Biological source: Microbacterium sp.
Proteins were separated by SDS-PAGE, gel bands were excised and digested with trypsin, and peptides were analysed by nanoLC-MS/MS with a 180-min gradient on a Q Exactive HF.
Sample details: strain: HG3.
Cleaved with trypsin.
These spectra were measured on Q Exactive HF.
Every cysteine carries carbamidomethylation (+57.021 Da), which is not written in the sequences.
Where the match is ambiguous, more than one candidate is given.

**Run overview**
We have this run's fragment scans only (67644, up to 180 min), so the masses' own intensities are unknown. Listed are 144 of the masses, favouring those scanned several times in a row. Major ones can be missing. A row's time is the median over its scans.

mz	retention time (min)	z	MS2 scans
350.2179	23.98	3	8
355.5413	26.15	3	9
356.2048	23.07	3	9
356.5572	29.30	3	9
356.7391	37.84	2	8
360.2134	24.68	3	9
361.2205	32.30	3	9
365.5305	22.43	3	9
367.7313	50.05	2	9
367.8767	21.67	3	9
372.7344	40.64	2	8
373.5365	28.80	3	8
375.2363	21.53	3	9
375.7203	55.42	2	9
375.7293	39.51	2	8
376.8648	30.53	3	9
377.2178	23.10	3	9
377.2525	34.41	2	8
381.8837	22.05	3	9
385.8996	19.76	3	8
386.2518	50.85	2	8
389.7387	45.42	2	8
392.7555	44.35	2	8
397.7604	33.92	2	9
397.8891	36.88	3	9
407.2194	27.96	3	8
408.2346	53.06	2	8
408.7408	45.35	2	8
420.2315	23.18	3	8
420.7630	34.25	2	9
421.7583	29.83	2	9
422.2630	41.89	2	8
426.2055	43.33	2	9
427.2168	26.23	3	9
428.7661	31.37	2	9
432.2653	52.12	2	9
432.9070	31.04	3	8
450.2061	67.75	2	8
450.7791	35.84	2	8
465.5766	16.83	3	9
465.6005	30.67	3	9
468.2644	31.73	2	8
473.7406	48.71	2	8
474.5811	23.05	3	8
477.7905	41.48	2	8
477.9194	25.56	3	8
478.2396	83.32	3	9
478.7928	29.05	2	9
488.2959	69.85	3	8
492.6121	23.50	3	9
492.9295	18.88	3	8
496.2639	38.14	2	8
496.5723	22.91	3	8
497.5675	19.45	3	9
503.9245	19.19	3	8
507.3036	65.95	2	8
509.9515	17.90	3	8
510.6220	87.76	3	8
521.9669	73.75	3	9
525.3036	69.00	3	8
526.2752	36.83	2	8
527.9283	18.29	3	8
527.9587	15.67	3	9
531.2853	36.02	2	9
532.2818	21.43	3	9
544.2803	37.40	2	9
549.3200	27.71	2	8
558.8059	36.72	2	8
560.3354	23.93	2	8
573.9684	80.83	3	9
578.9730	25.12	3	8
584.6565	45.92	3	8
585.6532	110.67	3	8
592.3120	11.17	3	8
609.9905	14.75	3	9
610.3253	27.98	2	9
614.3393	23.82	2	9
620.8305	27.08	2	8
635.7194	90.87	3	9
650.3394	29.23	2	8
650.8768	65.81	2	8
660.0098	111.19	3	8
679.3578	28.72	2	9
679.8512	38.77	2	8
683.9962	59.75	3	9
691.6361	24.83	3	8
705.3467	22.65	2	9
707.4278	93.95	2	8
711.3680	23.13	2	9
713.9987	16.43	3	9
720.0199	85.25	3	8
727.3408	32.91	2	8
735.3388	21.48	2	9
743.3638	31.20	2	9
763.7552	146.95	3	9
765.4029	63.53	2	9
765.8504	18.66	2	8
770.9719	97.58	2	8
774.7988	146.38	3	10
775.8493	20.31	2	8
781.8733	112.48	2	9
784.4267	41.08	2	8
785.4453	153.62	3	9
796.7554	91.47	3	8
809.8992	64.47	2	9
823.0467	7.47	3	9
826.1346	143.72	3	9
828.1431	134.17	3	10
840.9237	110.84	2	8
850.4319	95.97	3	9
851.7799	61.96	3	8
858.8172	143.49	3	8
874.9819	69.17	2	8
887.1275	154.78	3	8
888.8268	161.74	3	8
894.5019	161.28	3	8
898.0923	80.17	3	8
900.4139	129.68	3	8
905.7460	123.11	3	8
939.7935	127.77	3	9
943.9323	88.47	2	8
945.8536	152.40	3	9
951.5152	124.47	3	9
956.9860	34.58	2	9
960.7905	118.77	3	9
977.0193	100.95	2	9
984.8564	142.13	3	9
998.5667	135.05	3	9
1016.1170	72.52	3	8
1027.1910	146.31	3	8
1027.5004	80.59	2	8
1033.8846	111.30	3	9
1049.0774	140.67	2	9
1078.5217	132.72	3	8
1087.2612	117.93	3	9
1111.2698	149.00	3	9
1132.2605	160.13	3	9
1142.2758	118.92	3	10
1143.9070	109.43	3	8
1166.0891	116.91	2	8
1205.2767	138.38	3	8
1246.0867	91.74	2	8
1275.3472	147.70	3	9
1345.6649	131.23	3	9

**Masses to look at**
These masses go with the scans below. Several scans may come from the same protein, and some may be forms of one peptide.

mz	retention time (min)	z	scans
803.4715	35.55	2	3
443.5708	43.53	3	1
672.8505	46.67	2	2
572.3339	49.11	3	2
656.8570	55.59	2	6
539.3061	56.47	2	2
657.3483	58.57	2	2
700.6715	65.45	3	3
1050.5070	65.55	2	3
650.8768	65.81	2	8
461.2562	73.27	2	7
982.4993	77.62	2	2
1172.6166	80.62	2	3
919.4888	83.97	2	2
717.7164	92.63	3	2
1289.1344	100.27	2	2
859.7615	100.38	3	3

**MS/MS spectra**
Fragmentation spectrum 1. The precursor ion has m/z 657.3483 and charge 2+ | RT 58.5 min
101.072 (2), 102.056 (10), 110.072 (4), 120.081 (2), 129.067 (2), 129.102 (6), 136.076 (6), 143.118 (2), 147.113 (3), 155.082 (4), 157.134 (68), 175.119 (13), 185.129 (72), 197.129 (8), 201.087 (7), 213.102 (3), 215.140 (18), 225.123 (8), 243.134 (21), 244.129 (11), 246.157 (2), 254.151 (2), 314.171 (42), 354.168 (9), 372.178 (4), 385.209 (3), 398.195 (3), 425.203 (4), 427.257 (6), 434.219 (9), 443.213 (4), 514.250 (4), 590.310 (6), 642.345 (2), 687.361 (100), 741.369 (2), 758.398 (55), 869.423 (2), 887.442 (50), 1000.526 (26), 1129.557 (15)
Possible peptides:
  ALELQ[+0.9840]APGVMQR | almost certain
Peak annotations: {"687.361": "y6", "185.129": "b2", "157.134": "a2", "758.398": "y7", "887.442": "y8", "314.171": "b3", "1000.526": "y9", "243.134": "LE internal", "215.140": "LE-CO internal", "1129.557": "y10", "175.119": "y1", "102.056": "imm(E)", "354.168": "ELQ[+0.9840]-H2O internal", "434.219": "y3", "225.123": "LE-H2O internal", "201.087": "Q[+0.9840]A internal", "590.310": "y5", "427.257": "b4", "155.082": "PG internal", "443.213": "ELQ[+0.9840]A internal", "372.178": "ELQ[+0.9840] internal", "741.369": "y7-NH3", "254.151": "PGV internal", "101.072": "imm(Q)"}

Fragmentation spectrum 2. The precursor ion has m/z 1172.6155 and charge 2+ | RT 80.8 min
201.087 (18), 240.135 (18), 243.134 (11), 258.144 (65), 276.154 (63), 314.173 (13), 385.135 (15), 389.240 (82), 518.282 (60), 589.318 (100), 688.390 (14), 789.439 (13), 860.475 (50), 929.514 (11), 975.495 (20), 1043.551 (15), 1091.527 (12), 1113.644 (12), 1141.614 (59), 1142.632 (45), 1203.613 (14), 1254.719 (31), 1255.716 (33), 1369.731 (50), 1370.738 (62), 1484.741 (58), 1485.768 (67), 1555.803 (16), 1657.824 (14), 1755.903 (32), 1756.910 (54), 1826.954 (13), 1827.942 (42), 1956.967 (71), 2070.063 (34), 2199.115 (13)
Possible peptides:
  VLDTLRETNVLDDATVAELEK | about even
  VLETLRDTNVLDDATVAELEK | less likely
Peak annotations (top candidate): {"589.318": "y5", "389.240": "y3", "258.144": "y2-H2O", "276.154": "y2", "1370.738": "b12 isotope", "518.282": "y4", "1141.614": "b10", "1484.741": "b13", "1756.910": "b16 isotope", "860.475": "y8", "1369.731": "b12", "1255.716": "b11 isotope", "1755.903": "b16", "1254.719": "b11", "975.495": "y9", "201.087": "AE internal", "1555.803": "b14", "688.390": "y6", "1203.613": "y11", "1826.954": "b17", "789.439": "y7", "314.173": "AEL internal", "243.134": "EL internal"}

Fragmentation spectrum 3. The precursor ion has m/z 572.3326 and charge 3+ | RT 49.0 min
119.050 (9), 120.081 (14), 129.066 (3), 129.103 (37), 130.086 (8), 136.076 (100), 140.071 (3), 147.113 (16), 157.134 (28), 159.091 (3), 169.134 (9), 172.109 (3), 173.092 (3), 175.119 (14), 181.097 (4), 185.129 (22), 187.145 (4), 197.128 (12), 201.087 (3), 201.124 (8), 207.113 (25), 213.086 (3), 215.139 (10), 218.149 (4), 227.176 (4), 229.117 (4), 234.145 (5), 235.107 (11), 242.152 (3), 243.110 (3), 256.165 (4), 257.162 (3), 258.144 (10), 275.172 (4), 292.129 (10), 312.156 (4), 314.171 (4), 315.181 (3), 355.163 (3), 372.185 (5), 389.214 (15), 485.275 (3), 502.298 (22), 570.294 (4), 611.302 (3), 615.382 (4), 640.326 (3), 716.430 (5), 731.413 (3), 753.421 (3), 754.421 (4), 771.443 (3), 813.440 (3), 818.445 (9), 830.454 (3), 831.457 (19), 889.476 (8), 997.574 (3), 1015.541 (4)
Possible peptides:
  QTGKTAIAIDTIINQK | highly likely
Peak annotations: {"129.103": "y1-H2O", "502.298": "y4", "831.457": "y7", "147.113": "y1", "389.214": "y3", "258.144": "y2-NH3", "130.086": "y1-NH3", "372.185": "y3-NH3", "716.430": "y6", "570.294": "b6-NH3", "615.382": "y5", "275.172": "y2", "256.165": "AIA internal", "257.162": "y2-H2O", "753.421": "b8-H2O", "997.574": "y9-H2O", "813.440": "y7-H2O", "485.275": "y4-NH3", "213.086": "b2-NH3", "771.443": "b8"}

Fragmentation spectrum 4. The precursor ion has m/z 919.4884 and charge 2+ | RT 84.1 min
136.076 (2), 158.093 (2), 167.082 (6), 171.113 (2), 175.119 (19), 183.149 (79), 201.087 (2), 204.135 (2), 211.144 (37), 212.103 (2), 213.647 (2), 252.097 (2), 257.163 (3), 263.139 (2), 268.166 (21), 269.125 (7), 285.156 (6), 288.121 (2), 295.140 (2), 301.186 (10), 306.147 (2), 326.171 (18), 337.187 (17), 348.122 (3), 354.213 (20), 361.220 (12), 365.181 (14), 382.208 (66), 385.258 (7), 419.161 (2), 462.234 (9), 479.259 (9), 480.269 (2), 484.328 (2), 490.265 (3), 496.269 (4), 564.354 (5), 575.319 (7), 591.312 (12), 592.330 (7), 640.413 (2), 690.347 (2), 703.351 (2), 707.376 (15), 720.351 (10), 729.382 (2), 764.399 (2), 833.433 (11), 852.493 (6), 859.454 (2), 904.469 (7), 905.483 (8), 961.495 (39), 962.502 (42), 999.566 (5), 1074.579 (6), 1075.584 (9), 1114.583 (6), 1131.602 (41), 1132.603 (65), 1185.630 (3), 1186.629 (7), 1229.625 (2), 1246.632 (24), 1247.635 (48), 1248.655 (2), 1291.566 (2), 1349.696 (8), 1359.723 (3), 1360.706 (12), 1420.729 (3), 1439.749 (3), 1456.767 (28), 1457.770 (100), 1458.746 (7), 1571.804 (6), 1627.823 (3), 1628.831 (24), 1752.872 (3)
Possible peptides:
  PLGNPIDGLGAIETESVR | almost certain
Peak annotations: {"183.149": "a2", "382.208": "b4", "962.502": "y9 isotope", "1131.602": "y11", "961.495": "y9", "211.144": "b2", "1456.767": "y14", "1246.632": "y12", "268.166": "b3", "354.213": "a4", "175.119": "y1", "326.171": "PID internal", "707.376": "b7", "365.181": "b4-NH3", "361.220": "y3", "591.312": "y5", "833.433": "y7", "720.351": "y6", "479.259": "b5", "462.234": "b5-NH3", "575.319": "b6-NH3", "904.469": "y8", "269.125": "GNP internal", "1074.579": "y10", "285.156": "LGN internal", "1114.583": "y11-NH3", "257.163": "y2-NH3", "1627.823": "y16", "490.265": "y4", "1439.749": "y14-NH3", "1359.723": "y13", "158.093": "y1-NH3", "212.103": "NP internal", "764.399": "b8", "690.347": "b7-NH3", "171.113": "LG internal", "859.454": "b9-H2O"}

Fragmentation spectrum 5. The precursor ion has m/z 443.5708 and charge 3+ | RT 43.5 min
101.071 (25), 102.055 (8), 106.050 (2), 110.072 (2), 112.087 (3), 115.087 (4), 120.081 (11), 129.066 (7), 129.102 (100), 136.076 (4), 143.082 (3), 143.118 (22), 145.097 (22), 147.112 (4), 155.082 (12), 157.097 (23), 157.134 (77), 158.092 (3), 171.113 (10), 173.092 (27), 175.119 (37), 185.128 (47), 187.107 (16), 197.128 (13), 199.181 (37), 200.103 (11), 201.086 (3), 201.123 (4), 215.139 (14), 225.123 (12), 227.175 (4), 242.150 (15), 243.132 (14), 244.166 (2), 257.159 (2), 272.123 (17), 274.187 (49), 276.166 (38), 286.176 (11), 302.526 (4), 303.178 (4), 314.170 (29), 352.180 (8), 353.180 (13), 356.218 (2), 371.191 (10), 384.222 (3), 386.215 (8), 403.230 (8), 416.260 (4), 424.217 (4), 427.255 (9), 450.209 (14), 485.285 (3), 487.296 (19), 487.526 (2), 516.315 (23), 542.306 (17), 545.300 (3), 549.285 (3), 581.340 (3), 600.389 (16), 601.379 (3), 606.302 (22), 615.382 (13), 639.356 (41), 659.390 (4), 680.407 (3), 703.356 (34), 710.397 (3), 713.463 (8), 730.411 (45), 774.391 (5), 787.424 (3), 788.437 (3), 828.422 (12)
Against scan 1, this peptide measures about 15.01 Da heavier. Shared peaks include that scan's b2, b3, b4 and y1.
Possible peptides:
  ALELQAPGVM[+15.9949]QR | almost certain
Peak annotations: {"157.134": "a2", "185.128": "b2", "639.356": "y6-CH4SO", "175.119": "y1", "703.356": "y6", "314.170": "b3", "101.071": "imm(Q)", "606.302": "y5", "542.306": "y5-CH4SO", "450.209": "y3", "353.180": "ELQ-H2O internal", "286.176": "a3", "371.191": "ELQ internal", "427.255": "b4", "102.055": "imm(E)", "386.215": "y3-CH4SO", "352.180": "y6(2+)", "774.391": "y7", "303.178": "y2", "549.285": "y4", "158.092": "y1-NH3", "112.087": "imm(R-NH3)", "485.285": "y4-CH4SO", "710.397": "y7-CH4SO", "356.218": "LEL internal"}

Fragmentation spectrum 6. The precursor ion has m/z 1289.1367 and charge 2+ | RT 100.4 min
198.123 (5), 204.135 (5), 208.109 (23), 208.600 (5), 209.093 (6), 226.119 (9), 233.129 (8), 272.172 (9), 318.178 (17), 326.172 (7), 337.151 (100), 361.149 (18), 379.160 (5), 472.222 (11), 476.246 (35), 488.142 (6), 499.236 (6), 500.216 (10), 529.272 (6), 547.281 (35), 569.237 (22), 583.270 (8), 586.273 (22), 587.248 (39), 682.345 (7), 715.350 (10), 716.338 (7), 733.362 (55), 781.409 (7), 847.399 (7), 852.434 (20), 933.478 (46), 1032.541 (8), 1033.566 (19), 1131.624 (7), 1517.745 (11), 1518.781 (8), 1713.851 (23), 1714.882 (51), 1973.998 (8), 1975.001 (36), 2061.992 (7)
Possible peptides:
  QPQYSPYPVEEQVVSIWAGTNGK | almost certain
Peak annotations: {"337.151": "b3-NH3", "733.362": "y7", "933.478": "y9", "587.248": "b5-NH3", "476.246": "y5", "547.281": "y6", "208.109": "b2-H2O", "1713.851": "y16", "586.273": "b5-H2O", "361.149": "QYS-H2O internal", "318.178": "y3", "1517.745": "y14", "715.350": "y7-H2O", "500.216": "b4-NH3", "226.119": "b2", "1973.998": "y18", "583.270": "PVEEQ internal", "1032.541": "y10", "1131.624": "y11", "682.345": "PVEEQV internal", "716.338": "y7-NH3", "326.172": "PVE internal", "209.093": "b2-NH3", "529.272": "y6-H2O", "499.236": "b4-H2O", "204.135": "y2", "379.160": "QYS internal", "198.123": "a2"}

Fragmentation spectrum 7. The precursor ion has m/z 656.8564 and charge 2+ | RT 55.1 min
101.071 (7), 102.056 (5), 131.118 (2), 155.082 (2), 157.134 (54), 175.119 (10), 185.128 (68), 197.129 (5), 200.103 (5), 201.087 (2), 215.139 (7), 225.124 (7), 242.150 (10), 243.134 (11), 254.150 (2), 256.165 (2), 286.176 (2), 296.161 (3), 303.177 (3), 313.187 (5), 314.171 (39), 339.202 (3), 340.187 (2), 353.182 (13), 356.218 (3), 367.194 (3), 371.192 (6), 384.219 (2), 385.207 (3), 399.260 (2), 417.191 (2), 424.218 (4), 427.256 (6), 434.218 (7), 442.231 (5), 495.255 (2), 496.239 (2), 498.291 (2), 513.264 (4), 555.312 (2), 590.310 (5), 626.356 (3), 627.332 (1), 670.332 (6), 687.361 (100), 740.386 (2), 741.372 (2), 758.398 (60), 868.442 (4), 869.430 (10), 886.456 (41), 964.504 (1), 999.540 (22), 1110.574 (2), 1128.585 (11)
Relative to scan 1, this peptide measures about 0.98 Da lighter. Recurring here: that scan's b2, b3, b4, y1, y3, y5, y6 and y7. Shifted by that mass: scan 1's y8 to 886.456, y9 to 999.540, y10 to 1128.585.
Possible peptides:
  ALELQAPGVMQR | almost certain
Peak annotations: {"687.361": "y6", "185.128": "b2", "758.398": "y7", "157.134": "a2", "886.456": "y8", "314.171": "b3", "999.540": "y9", "1128.585": "y10", "243.134": "LE internal", "242.150": "LQ internal", "869.430": "y8-NH3", "175.119": "y1", "434.218": "y3", "215.139": "LE-CO internal", "225.124": "LE-H2O internal", "101.071": "imm(Q)", "427.256": "b4", "371.192": "y7-NH3(2+)", "670.332": "y6-NH3", "313.187": "LQA internal", "102.056": "imm(E)", "590.310": "y5", "200.103": "QA internal", "442.231": "ELQA internal", "303.177": "y2", "626.356": "b6", "356.218": "LEL internal", "296.161": "b3-H2O", "555.312": "b5", "399.260": "a4", "741.372": "y7-NH3", "254.150": "PGV internal", "155.082": "PG internal", "286.176": "a3", "417.191": "y3-NH3", "1110.574": "y10-H2O"}

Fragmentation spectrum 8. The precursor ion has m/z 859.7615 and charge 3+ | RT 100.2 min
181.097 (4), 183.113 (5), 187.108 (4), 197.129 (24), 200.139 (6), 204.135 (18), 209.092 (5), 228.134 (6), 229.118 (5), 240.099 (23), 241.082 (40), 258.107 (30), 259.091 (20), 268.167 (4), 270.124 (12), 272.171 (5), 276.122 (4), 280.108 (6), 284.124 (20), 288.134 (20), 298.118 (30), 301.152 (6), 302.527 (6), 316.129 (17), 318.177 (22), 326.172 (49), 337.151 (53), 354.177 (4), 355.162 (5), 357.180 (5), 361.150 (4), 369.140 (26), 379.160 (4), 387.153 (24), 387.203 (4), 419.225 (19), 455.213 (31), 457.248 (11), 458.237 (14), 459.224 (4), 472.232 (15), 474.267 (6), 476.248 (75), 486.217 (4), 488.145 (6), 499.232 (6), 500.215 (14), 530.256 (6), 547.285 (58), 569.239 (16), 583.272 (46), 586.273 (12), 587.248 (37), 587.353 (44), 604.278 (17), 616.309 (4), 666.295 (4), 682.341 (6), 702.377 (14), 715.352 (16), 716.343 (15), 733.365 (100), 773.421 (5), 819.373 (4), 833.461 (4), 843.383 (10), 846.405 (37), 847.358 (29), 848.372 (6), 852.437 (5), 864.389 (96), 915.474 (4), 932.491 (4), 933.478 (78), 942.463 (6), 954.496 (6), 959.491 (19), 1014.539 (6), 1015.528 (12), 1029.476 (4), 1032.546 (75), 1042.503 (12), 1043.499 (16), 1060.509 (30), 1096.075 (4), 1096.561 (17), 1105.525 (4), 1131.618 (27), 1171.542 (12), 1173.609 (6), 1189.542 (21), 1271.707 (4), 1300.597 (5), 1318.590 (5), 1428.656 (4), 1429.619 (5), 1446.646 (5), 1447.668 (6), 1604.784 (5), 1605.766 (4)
The same neutral mass as scan 6, at another charge and at about the same time. Shared peaks include that scan's y2, y3, y5, y6, y7, y9, y10 and y11.
Possible peptides:
  QPQYSPYPVEEQVVSIWAGTNGK | almost certain
Peak annotations: {"733.365": "y7", "864.389": "b7", "933.478": "y9", "1032.546": "y10", "476.248": "y5", "547.285": "y6", "337.151": "b3-NH3", "326.172": "PVE internal", "583.272": "PVEEQ internal", "241.082": "EE-H2O internal", "587.248": "b5-NH3", "455.213": "PVEE internal", "1060.509": "b9", "258.107": "EQ internal", "847.358": "b7-NH3", "1131.618": "y11", "369.140": "EEQ-H2O internal", "387.153": "EEQ internal", "197.129": "PV internal", "240.099": "EQ-H2O internal", "318.177": "y3", "1189.542": "b10", "259.091": "EE internal", "419.225": "y4", "204.135": "y2", "604.278": "b5", "1043.499": "b9-NH3", "715.352": "y7-H2O", "716.343": "y7-NH3", "500.215": "b4-NH3", "458.237": "y5-H2O", "1171.542": "b10-H2O", "1015.528": "y10-NH3", "1042.503": "b9-H2O", "457.248": "PYPV internal", "530.256": "y6-NH3", "200.139": "QV-CO internal", "228.134": "QV internal", "682.341": "PVEEQV internal", "499.232": "b4-H2O", "1014.539": "y10-H2O", "301.152": "y3-NH3", "229.118": "VE internal", "1446.646": "b12", "1300.597": "b11-H2O", "357.180": "EQV internal", "209.092": "b2-NH3", "1429.619": "b12-NH3", "1318.590": "b11", "915.474": "y9-H2O", "187.108": "y2-NH3", "1428.656": "b12-H2O", "486.217": "VEEQ internal", "459.224": "y5-NH3", "379.160": "QYS internal", "361.150": "QYS-H2O internal", "387.203": "SIW internal", "354.177": "b3"}

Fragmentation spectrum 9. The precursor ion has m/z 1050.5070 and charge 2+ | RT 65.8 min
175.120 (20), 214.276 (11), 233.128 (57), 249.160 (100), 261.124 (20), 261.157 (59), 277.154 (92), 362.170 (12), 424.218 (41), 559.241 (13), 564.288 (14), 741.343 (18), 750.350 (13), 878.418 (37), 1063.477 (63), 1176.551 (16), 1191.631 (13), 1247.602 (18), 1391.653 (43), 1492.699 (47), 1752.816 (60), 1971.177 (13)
Possible peptides:
  YLAPYTGSAIGQHWMYGGK | almost certain
Peak annotations: {"249.160": "a2", "277.154": "b2", "1063.477": "y9", "1752.816": "y16", "261.157": "y3", "233.128": "PY-CO internal", "1492.699": "y14", "1391.653": "y13", "424.218": "y4", "261.124": "PY internal", "1247.602": "y11", "741.343": "y6", "1176.551": "y10", "362.170": "PYT internal"}

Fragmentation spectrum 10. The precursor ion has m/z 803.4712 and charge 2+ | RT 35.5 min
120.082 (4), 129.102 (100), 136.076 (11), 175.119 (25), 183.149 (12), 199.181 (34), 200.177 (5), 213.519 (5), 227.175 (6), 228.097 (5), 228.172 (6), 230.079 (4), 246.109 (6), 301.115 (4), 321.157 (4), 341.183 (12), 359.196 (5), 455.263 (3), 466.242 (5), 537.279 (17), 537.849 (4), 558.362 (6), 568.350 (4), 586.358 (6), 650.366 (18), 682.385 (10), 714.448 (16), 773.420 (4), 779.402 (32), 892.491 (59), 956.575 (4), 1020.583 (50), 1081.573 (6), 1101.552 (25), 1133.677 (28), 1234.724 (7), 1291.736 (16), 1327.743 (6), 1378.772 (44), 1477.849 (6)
Possible peptides:
  KVSGTLKLELAQYR | almost certain
Peak annotations: {"892.491": "y7", "1020.583": "y8", "1378.772": "y12", "779.402": "y6", "1133.677": "y9", "175.119": "y1", "650.366": "y5", "537.279": "y4", "1291.736": "y11", "714.448": "b7", "136.076": "imm(Y)", "1234.724": "y10", "246.109": "SGT internal", "1477.849": "y13", "558.362": "a6", "228.172": "b2", "586.358": "b6", "359.196": "SGTL internal", "200.177": "a2", "466.242": "y3", "228.097": "SGT-H2O internal", "321.157": "y2-NH3", "956.575": "b9", "568.350": "b6-H2O", "455.263": "b5-H2O"}

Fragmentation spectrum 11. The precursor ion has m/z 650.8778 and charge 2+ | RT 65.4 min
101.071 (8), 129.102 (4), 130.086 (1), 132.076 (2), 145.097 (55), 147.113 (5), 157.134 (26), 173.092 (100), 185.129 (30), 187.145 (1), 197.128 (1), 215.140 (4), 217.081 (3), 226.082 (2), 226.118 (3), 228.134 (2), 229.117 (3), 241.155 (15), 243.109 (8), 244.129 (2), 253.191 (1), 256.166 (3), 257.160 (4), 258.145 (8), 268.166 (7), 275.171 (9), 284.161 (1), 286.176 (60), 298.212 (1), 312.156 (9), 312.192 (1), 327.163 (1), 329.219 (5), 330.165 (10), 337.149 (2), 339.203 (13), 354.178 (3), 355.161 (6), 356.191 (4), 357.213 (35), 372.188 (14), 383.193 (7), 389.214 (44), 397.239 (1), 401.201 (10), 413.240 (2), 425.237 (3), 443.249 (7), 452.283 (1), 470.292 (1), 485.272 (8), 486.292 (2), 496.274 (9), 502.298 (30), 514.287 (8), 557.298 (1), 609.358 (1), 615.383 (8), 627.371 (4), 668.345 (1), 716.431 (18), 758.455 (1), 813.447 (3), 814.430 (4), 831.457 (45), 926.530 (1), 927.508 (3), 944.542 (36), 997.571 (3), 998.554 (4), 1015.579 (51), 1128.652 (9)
Compared with scan 3, the neutral mass is about 414.23 Da lighter. Recurring here: scan 3's y1, y2, y3, y4, y5, y6 and y7. Moved by the same mass: that scan's b8 to 357.213 (b4 here).
Possible peptides:
  TAIAIDTIINQK | almost certain
Peak annotations: {"173.092": "b2", "286.176": "b3", "145.097": "a2", "1015.579": "y9", "831.457": "y7", "389.214": "y3", "944.542": "y8", "357.213": "b4", "502.298": "y4", "185.129": "AI internal", "157.134": "AI-CO internal", "716.431": "y6", "372.188": "y3-NH3", "339.203": "b4-H2O", "330.165": "IDT internal", "401.201": "AIDT internal", "312.156": "IDT-H2O internal", "275.171": "y2", "1128.652": "y10", "101.071": "imm(Q)", "485.272": "y4-NH3", "615.383": "y5", "258.145": "y2-NH3", "243.109": "NQ internal", "443.249": "IDTI internal", "268.166": "b3-H2O", "329.219": "a4", "147.113": "y1", "215.140": "TI internal", "257.160": "y2-H2O", "129.102": "y1-H2O", "356.191": "INQ internal", "998.554": "y9-NH3", "814.430": "y7-NH3", "256.166": "AIA internal", "813.447": "y7-H2O", "997.571": "y9-H2O", "217.081": "DT internal", "927.508": "y8-NH3", "229.117": "ID internal", "413.240": "IAID internal", "228.134": "IN internal", "298.212": "IAI internal", "470.292": "b5", "926.530": "y8-H2O", "130.086": "y1-NH3", "197.128": "TI-H2O internal", "452.283": "b5-H2O", "187.145": "TI-CO internal"}

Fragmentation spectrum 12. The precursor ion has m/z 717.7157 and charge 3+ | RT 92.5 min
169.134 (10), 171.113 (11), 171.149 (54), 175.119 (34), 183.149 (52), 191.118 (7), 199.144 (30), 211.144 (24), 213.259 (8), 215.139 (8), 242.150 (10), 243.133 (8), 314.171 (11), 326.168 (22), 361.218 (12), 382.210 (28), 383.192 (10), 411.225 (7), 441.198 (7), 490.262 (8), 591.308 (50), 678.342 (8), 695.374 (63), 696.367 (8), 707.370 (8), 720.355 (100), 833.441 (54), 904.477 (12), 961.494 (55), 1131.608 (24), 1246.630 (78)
Against scan 4, the neutral mass is about 313.16 Da heavier. Recurring here: scan 4's y4, y5, y6, y7, y8, y9, y11 and y12. Moved by the same mass: that scan's b4 to 695.374 (b7 here).
Possible peptides:
  VVDPLGNPIDGLGAIETESVR | almost certain
Peak annotations: {"720.355": "y6", "1246.630": "y12", "695.374": "b7", "961.494": "y9", "171.149": "a2", "833.441": "y7", "183.149": "PL-CO internal", "591.308": "y5", "175.119": "y1", "199.144": "b2", "382.210": "PLGN internal", "1131.608": "y11", "211.144": "PL internal", "361.218": "y3", "904.477": "y8", "171.113": "LG internal", "314.171": "b3", "383.192": "DPLG internal", "242.150": "LGA internal", "243.133": "IE internal", "215.139": "IE-CO internal", "490.262": "y4", "678.342": "b7-NH3", "411.225": "b4"}

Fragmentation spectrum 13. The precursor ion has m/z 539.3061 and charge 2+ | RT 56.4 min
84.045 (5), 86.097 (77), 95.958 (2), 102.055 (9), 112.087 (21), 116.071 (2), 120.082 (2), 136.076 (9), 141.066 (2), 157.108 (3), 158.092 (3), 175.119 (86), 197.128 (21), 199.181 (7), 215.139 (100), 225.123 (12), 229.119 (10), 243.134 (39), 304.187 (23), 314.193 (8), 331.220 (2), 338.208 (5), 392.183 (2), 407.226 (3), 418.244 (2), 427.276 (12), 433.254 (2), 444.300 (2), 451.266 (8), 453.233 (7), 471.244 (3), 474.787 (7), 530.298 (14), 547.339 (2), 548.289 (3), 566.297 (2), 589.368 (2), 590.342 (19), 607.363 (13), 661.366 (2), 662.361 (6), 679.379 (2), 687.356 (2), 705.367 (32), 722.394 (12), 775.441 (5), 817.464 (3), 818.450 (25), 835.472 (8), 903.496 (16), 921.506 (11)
Possible peptides:
  ELLDYLRR | almost certain
Peak annotations: {"215.139": "a2", "175.119": "y1", "86.097": "imm(L/I)", "243.134": "b2", "705.367": "y5-NH3", "818.450": "y6-NH3", "304.187": "y4(2+)", "112.087": "imm(R-NH3)", "590.342": "y4-NH3", "903.496": "b7", "530.298": "prec-H2O(2+)", "607.363": "y4", "722.394": "y5", "225.123": "b2-H2O", "427.276": "y3-NH3", "229.119": "LD internal", "102.055": "a1", "136.076": "imm(Y)", "835.472": "y6", "314.193": "y2-NH3", "474.787": "y7(2+)", "453.233": "b4-H2O", "338.208": "b3-H2O", "84.045": "imm(E-H2O)", "158.092": "y1-NH3", "157.108": "y1-H2O", "817.464": "y6-H2O", "471.244": "b4", "418.244": "y6(2+)", "444.300": "y3", "331.220": "y2", "392.183": "LDY internal", "433.254": "YLR internal"}

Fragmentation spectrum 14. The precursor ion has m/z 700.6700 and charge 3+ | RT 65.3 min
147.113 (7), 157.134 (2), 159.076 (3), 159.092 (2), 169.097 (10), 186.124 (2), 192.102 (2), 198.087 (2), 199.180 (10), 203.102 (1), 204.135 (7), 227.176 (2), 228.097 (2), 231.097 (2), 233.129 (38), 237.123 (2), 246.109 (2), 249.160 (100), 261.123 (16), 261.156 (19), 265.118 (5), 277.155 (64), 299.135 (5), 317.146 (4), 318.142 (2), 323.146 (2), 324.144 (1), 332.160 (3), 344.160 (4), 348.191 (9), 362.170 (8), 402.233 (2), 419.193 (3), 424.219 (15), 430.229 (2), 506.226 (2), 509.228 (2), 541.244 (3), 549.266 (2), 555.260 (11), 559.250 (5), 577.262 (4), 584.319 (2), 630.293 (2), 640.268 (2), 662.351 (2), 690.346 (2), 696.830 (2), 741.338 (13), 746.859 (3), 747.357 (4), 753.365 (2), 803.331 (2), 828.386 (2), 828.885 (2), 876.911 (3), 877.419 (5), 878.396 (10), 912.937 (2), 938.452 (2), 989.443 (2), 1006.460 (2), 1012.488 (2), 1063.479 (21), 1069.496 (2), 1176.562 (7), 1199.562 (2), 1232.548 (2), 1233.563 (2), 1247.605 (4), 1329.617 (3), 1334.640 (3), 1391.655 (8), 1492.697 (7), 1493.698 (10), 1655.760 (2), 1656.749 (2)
The same neutral mass as scan 9, at another charge and at about the same time. Shared peaks include that scan's y3, y4, y6, y9, y10, y11, y13 and y14.
Possible peptides:
  YLAPYTGSAIGQHWMYGGK | almost certain
Peak annotations: {"249.160": "a2", "277.155": "b2", "233.129": "PY-CO internal", "1063.479": "y9", "261.156": "y3", "261.123": "PY internal", "424.219": "y4", "741.338": "y6", "555.260": "y5", "878.396": "y7", "169.097": "AP internal", "1493.698": "y14 isotope", "348.191": "b3", "362.170": "PYT internal", "1391.655": "y13", "1176.562": "y10", "204.135": "y2", "1492.697": "y14", "147.113": "y1", "877.419": "y16(2+) isotope", "265.118": "YT internal", "1247.605": "y11", "577.262": "PYTGSA internal", "747.357": "y14(2+) isotope", "317.146": "TGSA internal", "344.160": "PYT-H2O internal", "746.859": "y14(2+)", "332.160": "APY internal", "1334.640": "y12", "419.193": "PYTG internal", "876.911": "y16(2+)", "159.076": "TG internal", "237.123": "YT-CO internal", "186.124": "y2-H2O", "228.097": "TGS-H2O internal", "323.146": "GQH internal", "1006.460": "y8", "828.885": "y15(2+) isotope", "159.092": "imm(W)", "828.386": "y15(2+)", "506.226": "PYTGS internal", "509.228": "GQHW internal", "1655.760": "y15", "246.109": "TGS internal", "324.144": "HW internal"}

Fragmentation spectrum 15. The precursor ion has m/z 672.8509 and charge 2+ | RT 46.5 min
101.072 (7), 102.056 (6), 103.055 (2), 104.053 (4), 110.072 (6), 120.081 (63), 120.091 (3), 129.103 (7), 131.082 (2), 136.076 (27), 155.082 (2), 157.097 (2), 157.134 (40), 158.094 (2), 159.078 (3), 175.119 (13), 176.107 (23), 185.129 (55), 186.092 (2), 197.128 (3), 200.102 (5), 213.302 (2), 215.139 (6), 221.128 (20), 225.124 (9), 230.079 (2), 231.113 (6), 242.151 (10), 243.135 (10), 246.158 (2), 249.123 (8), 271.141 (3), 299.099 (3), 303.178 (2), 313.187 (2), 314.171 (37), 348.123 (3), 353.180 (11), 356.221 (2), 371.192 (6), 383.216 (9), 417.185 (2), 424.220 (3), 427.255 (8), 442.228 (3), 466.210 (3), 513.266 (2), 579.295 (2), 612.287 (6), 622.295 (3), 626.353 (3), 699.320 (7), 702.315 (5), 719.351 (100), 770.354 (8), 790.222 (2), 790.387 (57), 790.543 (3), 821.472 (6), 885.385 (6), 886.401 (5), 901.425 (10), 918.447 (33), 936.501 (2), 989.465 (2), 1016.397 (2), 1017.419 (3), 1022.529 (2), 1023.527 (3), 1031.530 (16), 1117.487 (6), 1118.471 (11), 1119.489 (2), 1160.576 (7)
Relative to scan 7, this peptide measures about 31.99 Da heavier. Recurring here: that scan's b2, b3, b4, b6, y1 and y2. Moved by the same mass: that scan's y3 to 466.210, y5 to 622.295, y6 to 719.351, y7 to 790.387, y8 to 918.447.
Possible peptides:
  ALELQAPGVM[+31.9898]QR | highly likely
Peak annotations: {"719.351": "y6", "790.387": "y7", "185.129": "b2", "157.134": "a2", "314.171": "b3", "918.447": "y8", "1031.530": "y9", "175.119": "y1", "353.180": "ELQ-H2O internal", "242.151": "LQ internal", "901.425": "y8-NH3", "243.135": "LE internal", "225.124": "LE-H2O internal", "427.255": "b4", "129.103": "GV-CO internal", "101.072": "imm(Q)", "1160.576": "y10", "371.192": "ELQ internal", "102.056": "imm(E)", "215.139": "LE-CO internal", "200.102": "QA internal", "104.053": "imm(M)", "466.210": "y3", "622.295": "y5", "626.353": "b6", "442.228": "ELQA internal", "157.097": "GV internal", "303.178": "y2", "313.187": "LQA internal", "155.082": "PG internal", "356.221": "LEL internal", "158.094": "y1-NH3"}

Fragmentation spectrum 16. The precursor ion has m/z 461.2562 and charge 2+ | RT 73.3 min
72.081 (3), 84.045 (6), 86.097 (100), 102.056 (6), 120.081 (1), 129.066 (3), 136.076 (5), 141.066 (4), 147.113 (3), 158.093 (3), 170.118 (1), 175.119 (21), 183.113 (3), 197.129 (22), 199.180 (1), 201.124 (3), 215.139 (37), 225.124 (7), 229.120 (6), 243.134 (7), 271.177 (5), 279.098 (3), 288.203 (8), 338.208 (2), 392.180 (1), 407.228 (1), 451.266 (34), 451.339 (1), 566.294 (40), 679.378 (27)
Against scan 13, the neutral mass is about 156.10 Da lighter. The peaks in common include scan 13's b2 and y1. Shifted by that mass: scan 13's y3 to 288.203 (y2 here), y4 to 451.266 (y3 here), y5 to 566.294 (y4 here), y6 to 679.378 (y5 here).
Possible peptides:
  ELLDYLR | almost certain
Peak annotations: {"86.097": "imm(L/I)", "566.294": "y4", "215.139": "a2", "451.266": "y3", "679.378": "y5", "175.119": "y1", "288.203": "y2", "243.134": "b2", "225.124": "b2-H2O", "102.056": "a1", "229.120": "LD internal", "84.045": "imm(E-H2O)", "271.177": "y2-NH3", "136.076": "imm(Y)", "201.124": "LD-CO internal", "158.093": "y1-NH3", "279.098": "DY internal", "338.208": "b3-H2O", "392.180": "LDY internal"}

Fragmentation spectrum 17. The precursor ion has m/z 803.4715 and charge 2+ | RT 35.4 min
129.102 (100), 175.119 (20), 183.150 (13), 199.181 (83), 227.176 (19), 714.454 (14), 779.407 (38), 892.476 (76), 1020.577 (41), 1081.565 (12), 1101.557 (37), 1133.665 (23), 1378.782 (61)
Same precursor as scan 10 and at about the same time. Recurring here: that scan's b7, y1, y6, y7, y8, y9 and y12.
Possible peptides:
  KVSGTLKLELAQYR | highly likely
Peak annotations: {"892.476": "y7", "1378.782": "y12", "1020.577": "y8", "779.407": "y6", "1133.665": "y9", "175.119": "y1", "714.454": "b7"}

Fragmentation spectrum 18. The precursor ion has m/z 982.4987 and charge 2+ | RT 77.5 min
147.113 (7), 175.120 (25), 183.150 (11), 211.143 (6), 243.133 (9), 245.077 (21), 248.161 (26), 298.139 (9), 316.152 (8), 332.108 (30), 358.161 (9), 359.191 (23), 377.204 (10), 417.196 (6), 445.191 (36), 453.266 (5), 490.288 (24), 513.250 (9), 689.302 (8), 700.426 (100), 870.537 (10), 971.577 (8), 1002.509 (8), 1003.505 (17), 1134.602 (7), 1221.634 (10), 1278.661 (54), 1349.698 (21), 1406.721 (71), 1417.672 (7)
Possible peptides:
  LSDELGAGSM[+31.9898]TGLPIIETK | highly likely
Peak annotations: {"700.426": "y6", "1406.721": "y14", "1278.661": "y12", "445.191": "b4", "332.108": "SDE internal", "248.161": "y2", "490.288": "y4", "359.191": "y3-H2O", "245.077": "DE internal", "1349.698": "y13", "183.150": "LP-CO internal", "377.204": "y3", "1221.634": "y11", "870.537": "y8", "358.161": "DEL internal", "298.139": "b3-H2O", "243.133": "EL internal", "971.577": "y9", "316.152": "b3", "147.113": "y1", "1134.602": "y10", "211.143": "LP internal", "417.196": "a4"}

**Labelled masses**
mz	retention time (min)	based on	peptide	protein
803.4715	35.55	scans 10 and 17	KVSGTLKLELAQYR	atpA
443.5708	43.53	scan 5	ALELQAPGVM[+15.9949]QR	atpA
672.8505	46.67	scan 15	ALELQAPGVM[+31.9898]QR	atpA
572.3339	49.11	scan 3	QTGKTAIAIDTIINQK	atpA
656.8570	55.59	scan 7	ALELQAPGVMQR	atpA
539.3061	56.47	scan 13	ELLDYLRR	atpA
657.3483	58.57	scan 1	ALELQ[+0.9840]APGVMQR	atpA
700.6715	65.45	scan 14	YLAPYTGSAIGQHWMYGGK	atpA
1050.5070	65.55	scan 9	YLAPYTGSAIGQHWMYGGK	atpA
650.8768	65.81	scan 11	TAIAIDTIINQK	atpA
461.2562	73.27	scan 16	ELLDYLR	atpA
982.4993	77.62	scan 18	LSDELGAGSM[+31.9898]TGLPIIETK	atpA
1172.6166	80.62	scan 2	VLDTLRETNVLDDATVAELEK (uncertain)	-
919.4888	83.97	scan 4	PLGNPIDGLGAIETESVR	atpA
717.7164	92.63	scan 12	VVDPLGNPIDGLGAIETESVR	atpA
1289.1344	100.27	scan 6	QPQYSPYPVEEQVVSIWAGTNGK	atpA
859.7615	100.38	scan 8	QPQYSPYPVEEQVVSIWAGTNGK	atpA

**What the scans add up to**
- Scans 1, 3, 4, 5, 6, 7, 8, 9, 10, 11, 12, 13, 14, 15, 16, 17 and 18: 11 peptides of F0F1 ATP synthase subunit alpha (atpA, A0ACD4B1R8, Microbacterium maritypicum). These scans cover residues 111-143, 176-191, 248-266, 316-334, 389-402, 434-456 and 471-478 of its 546 residues.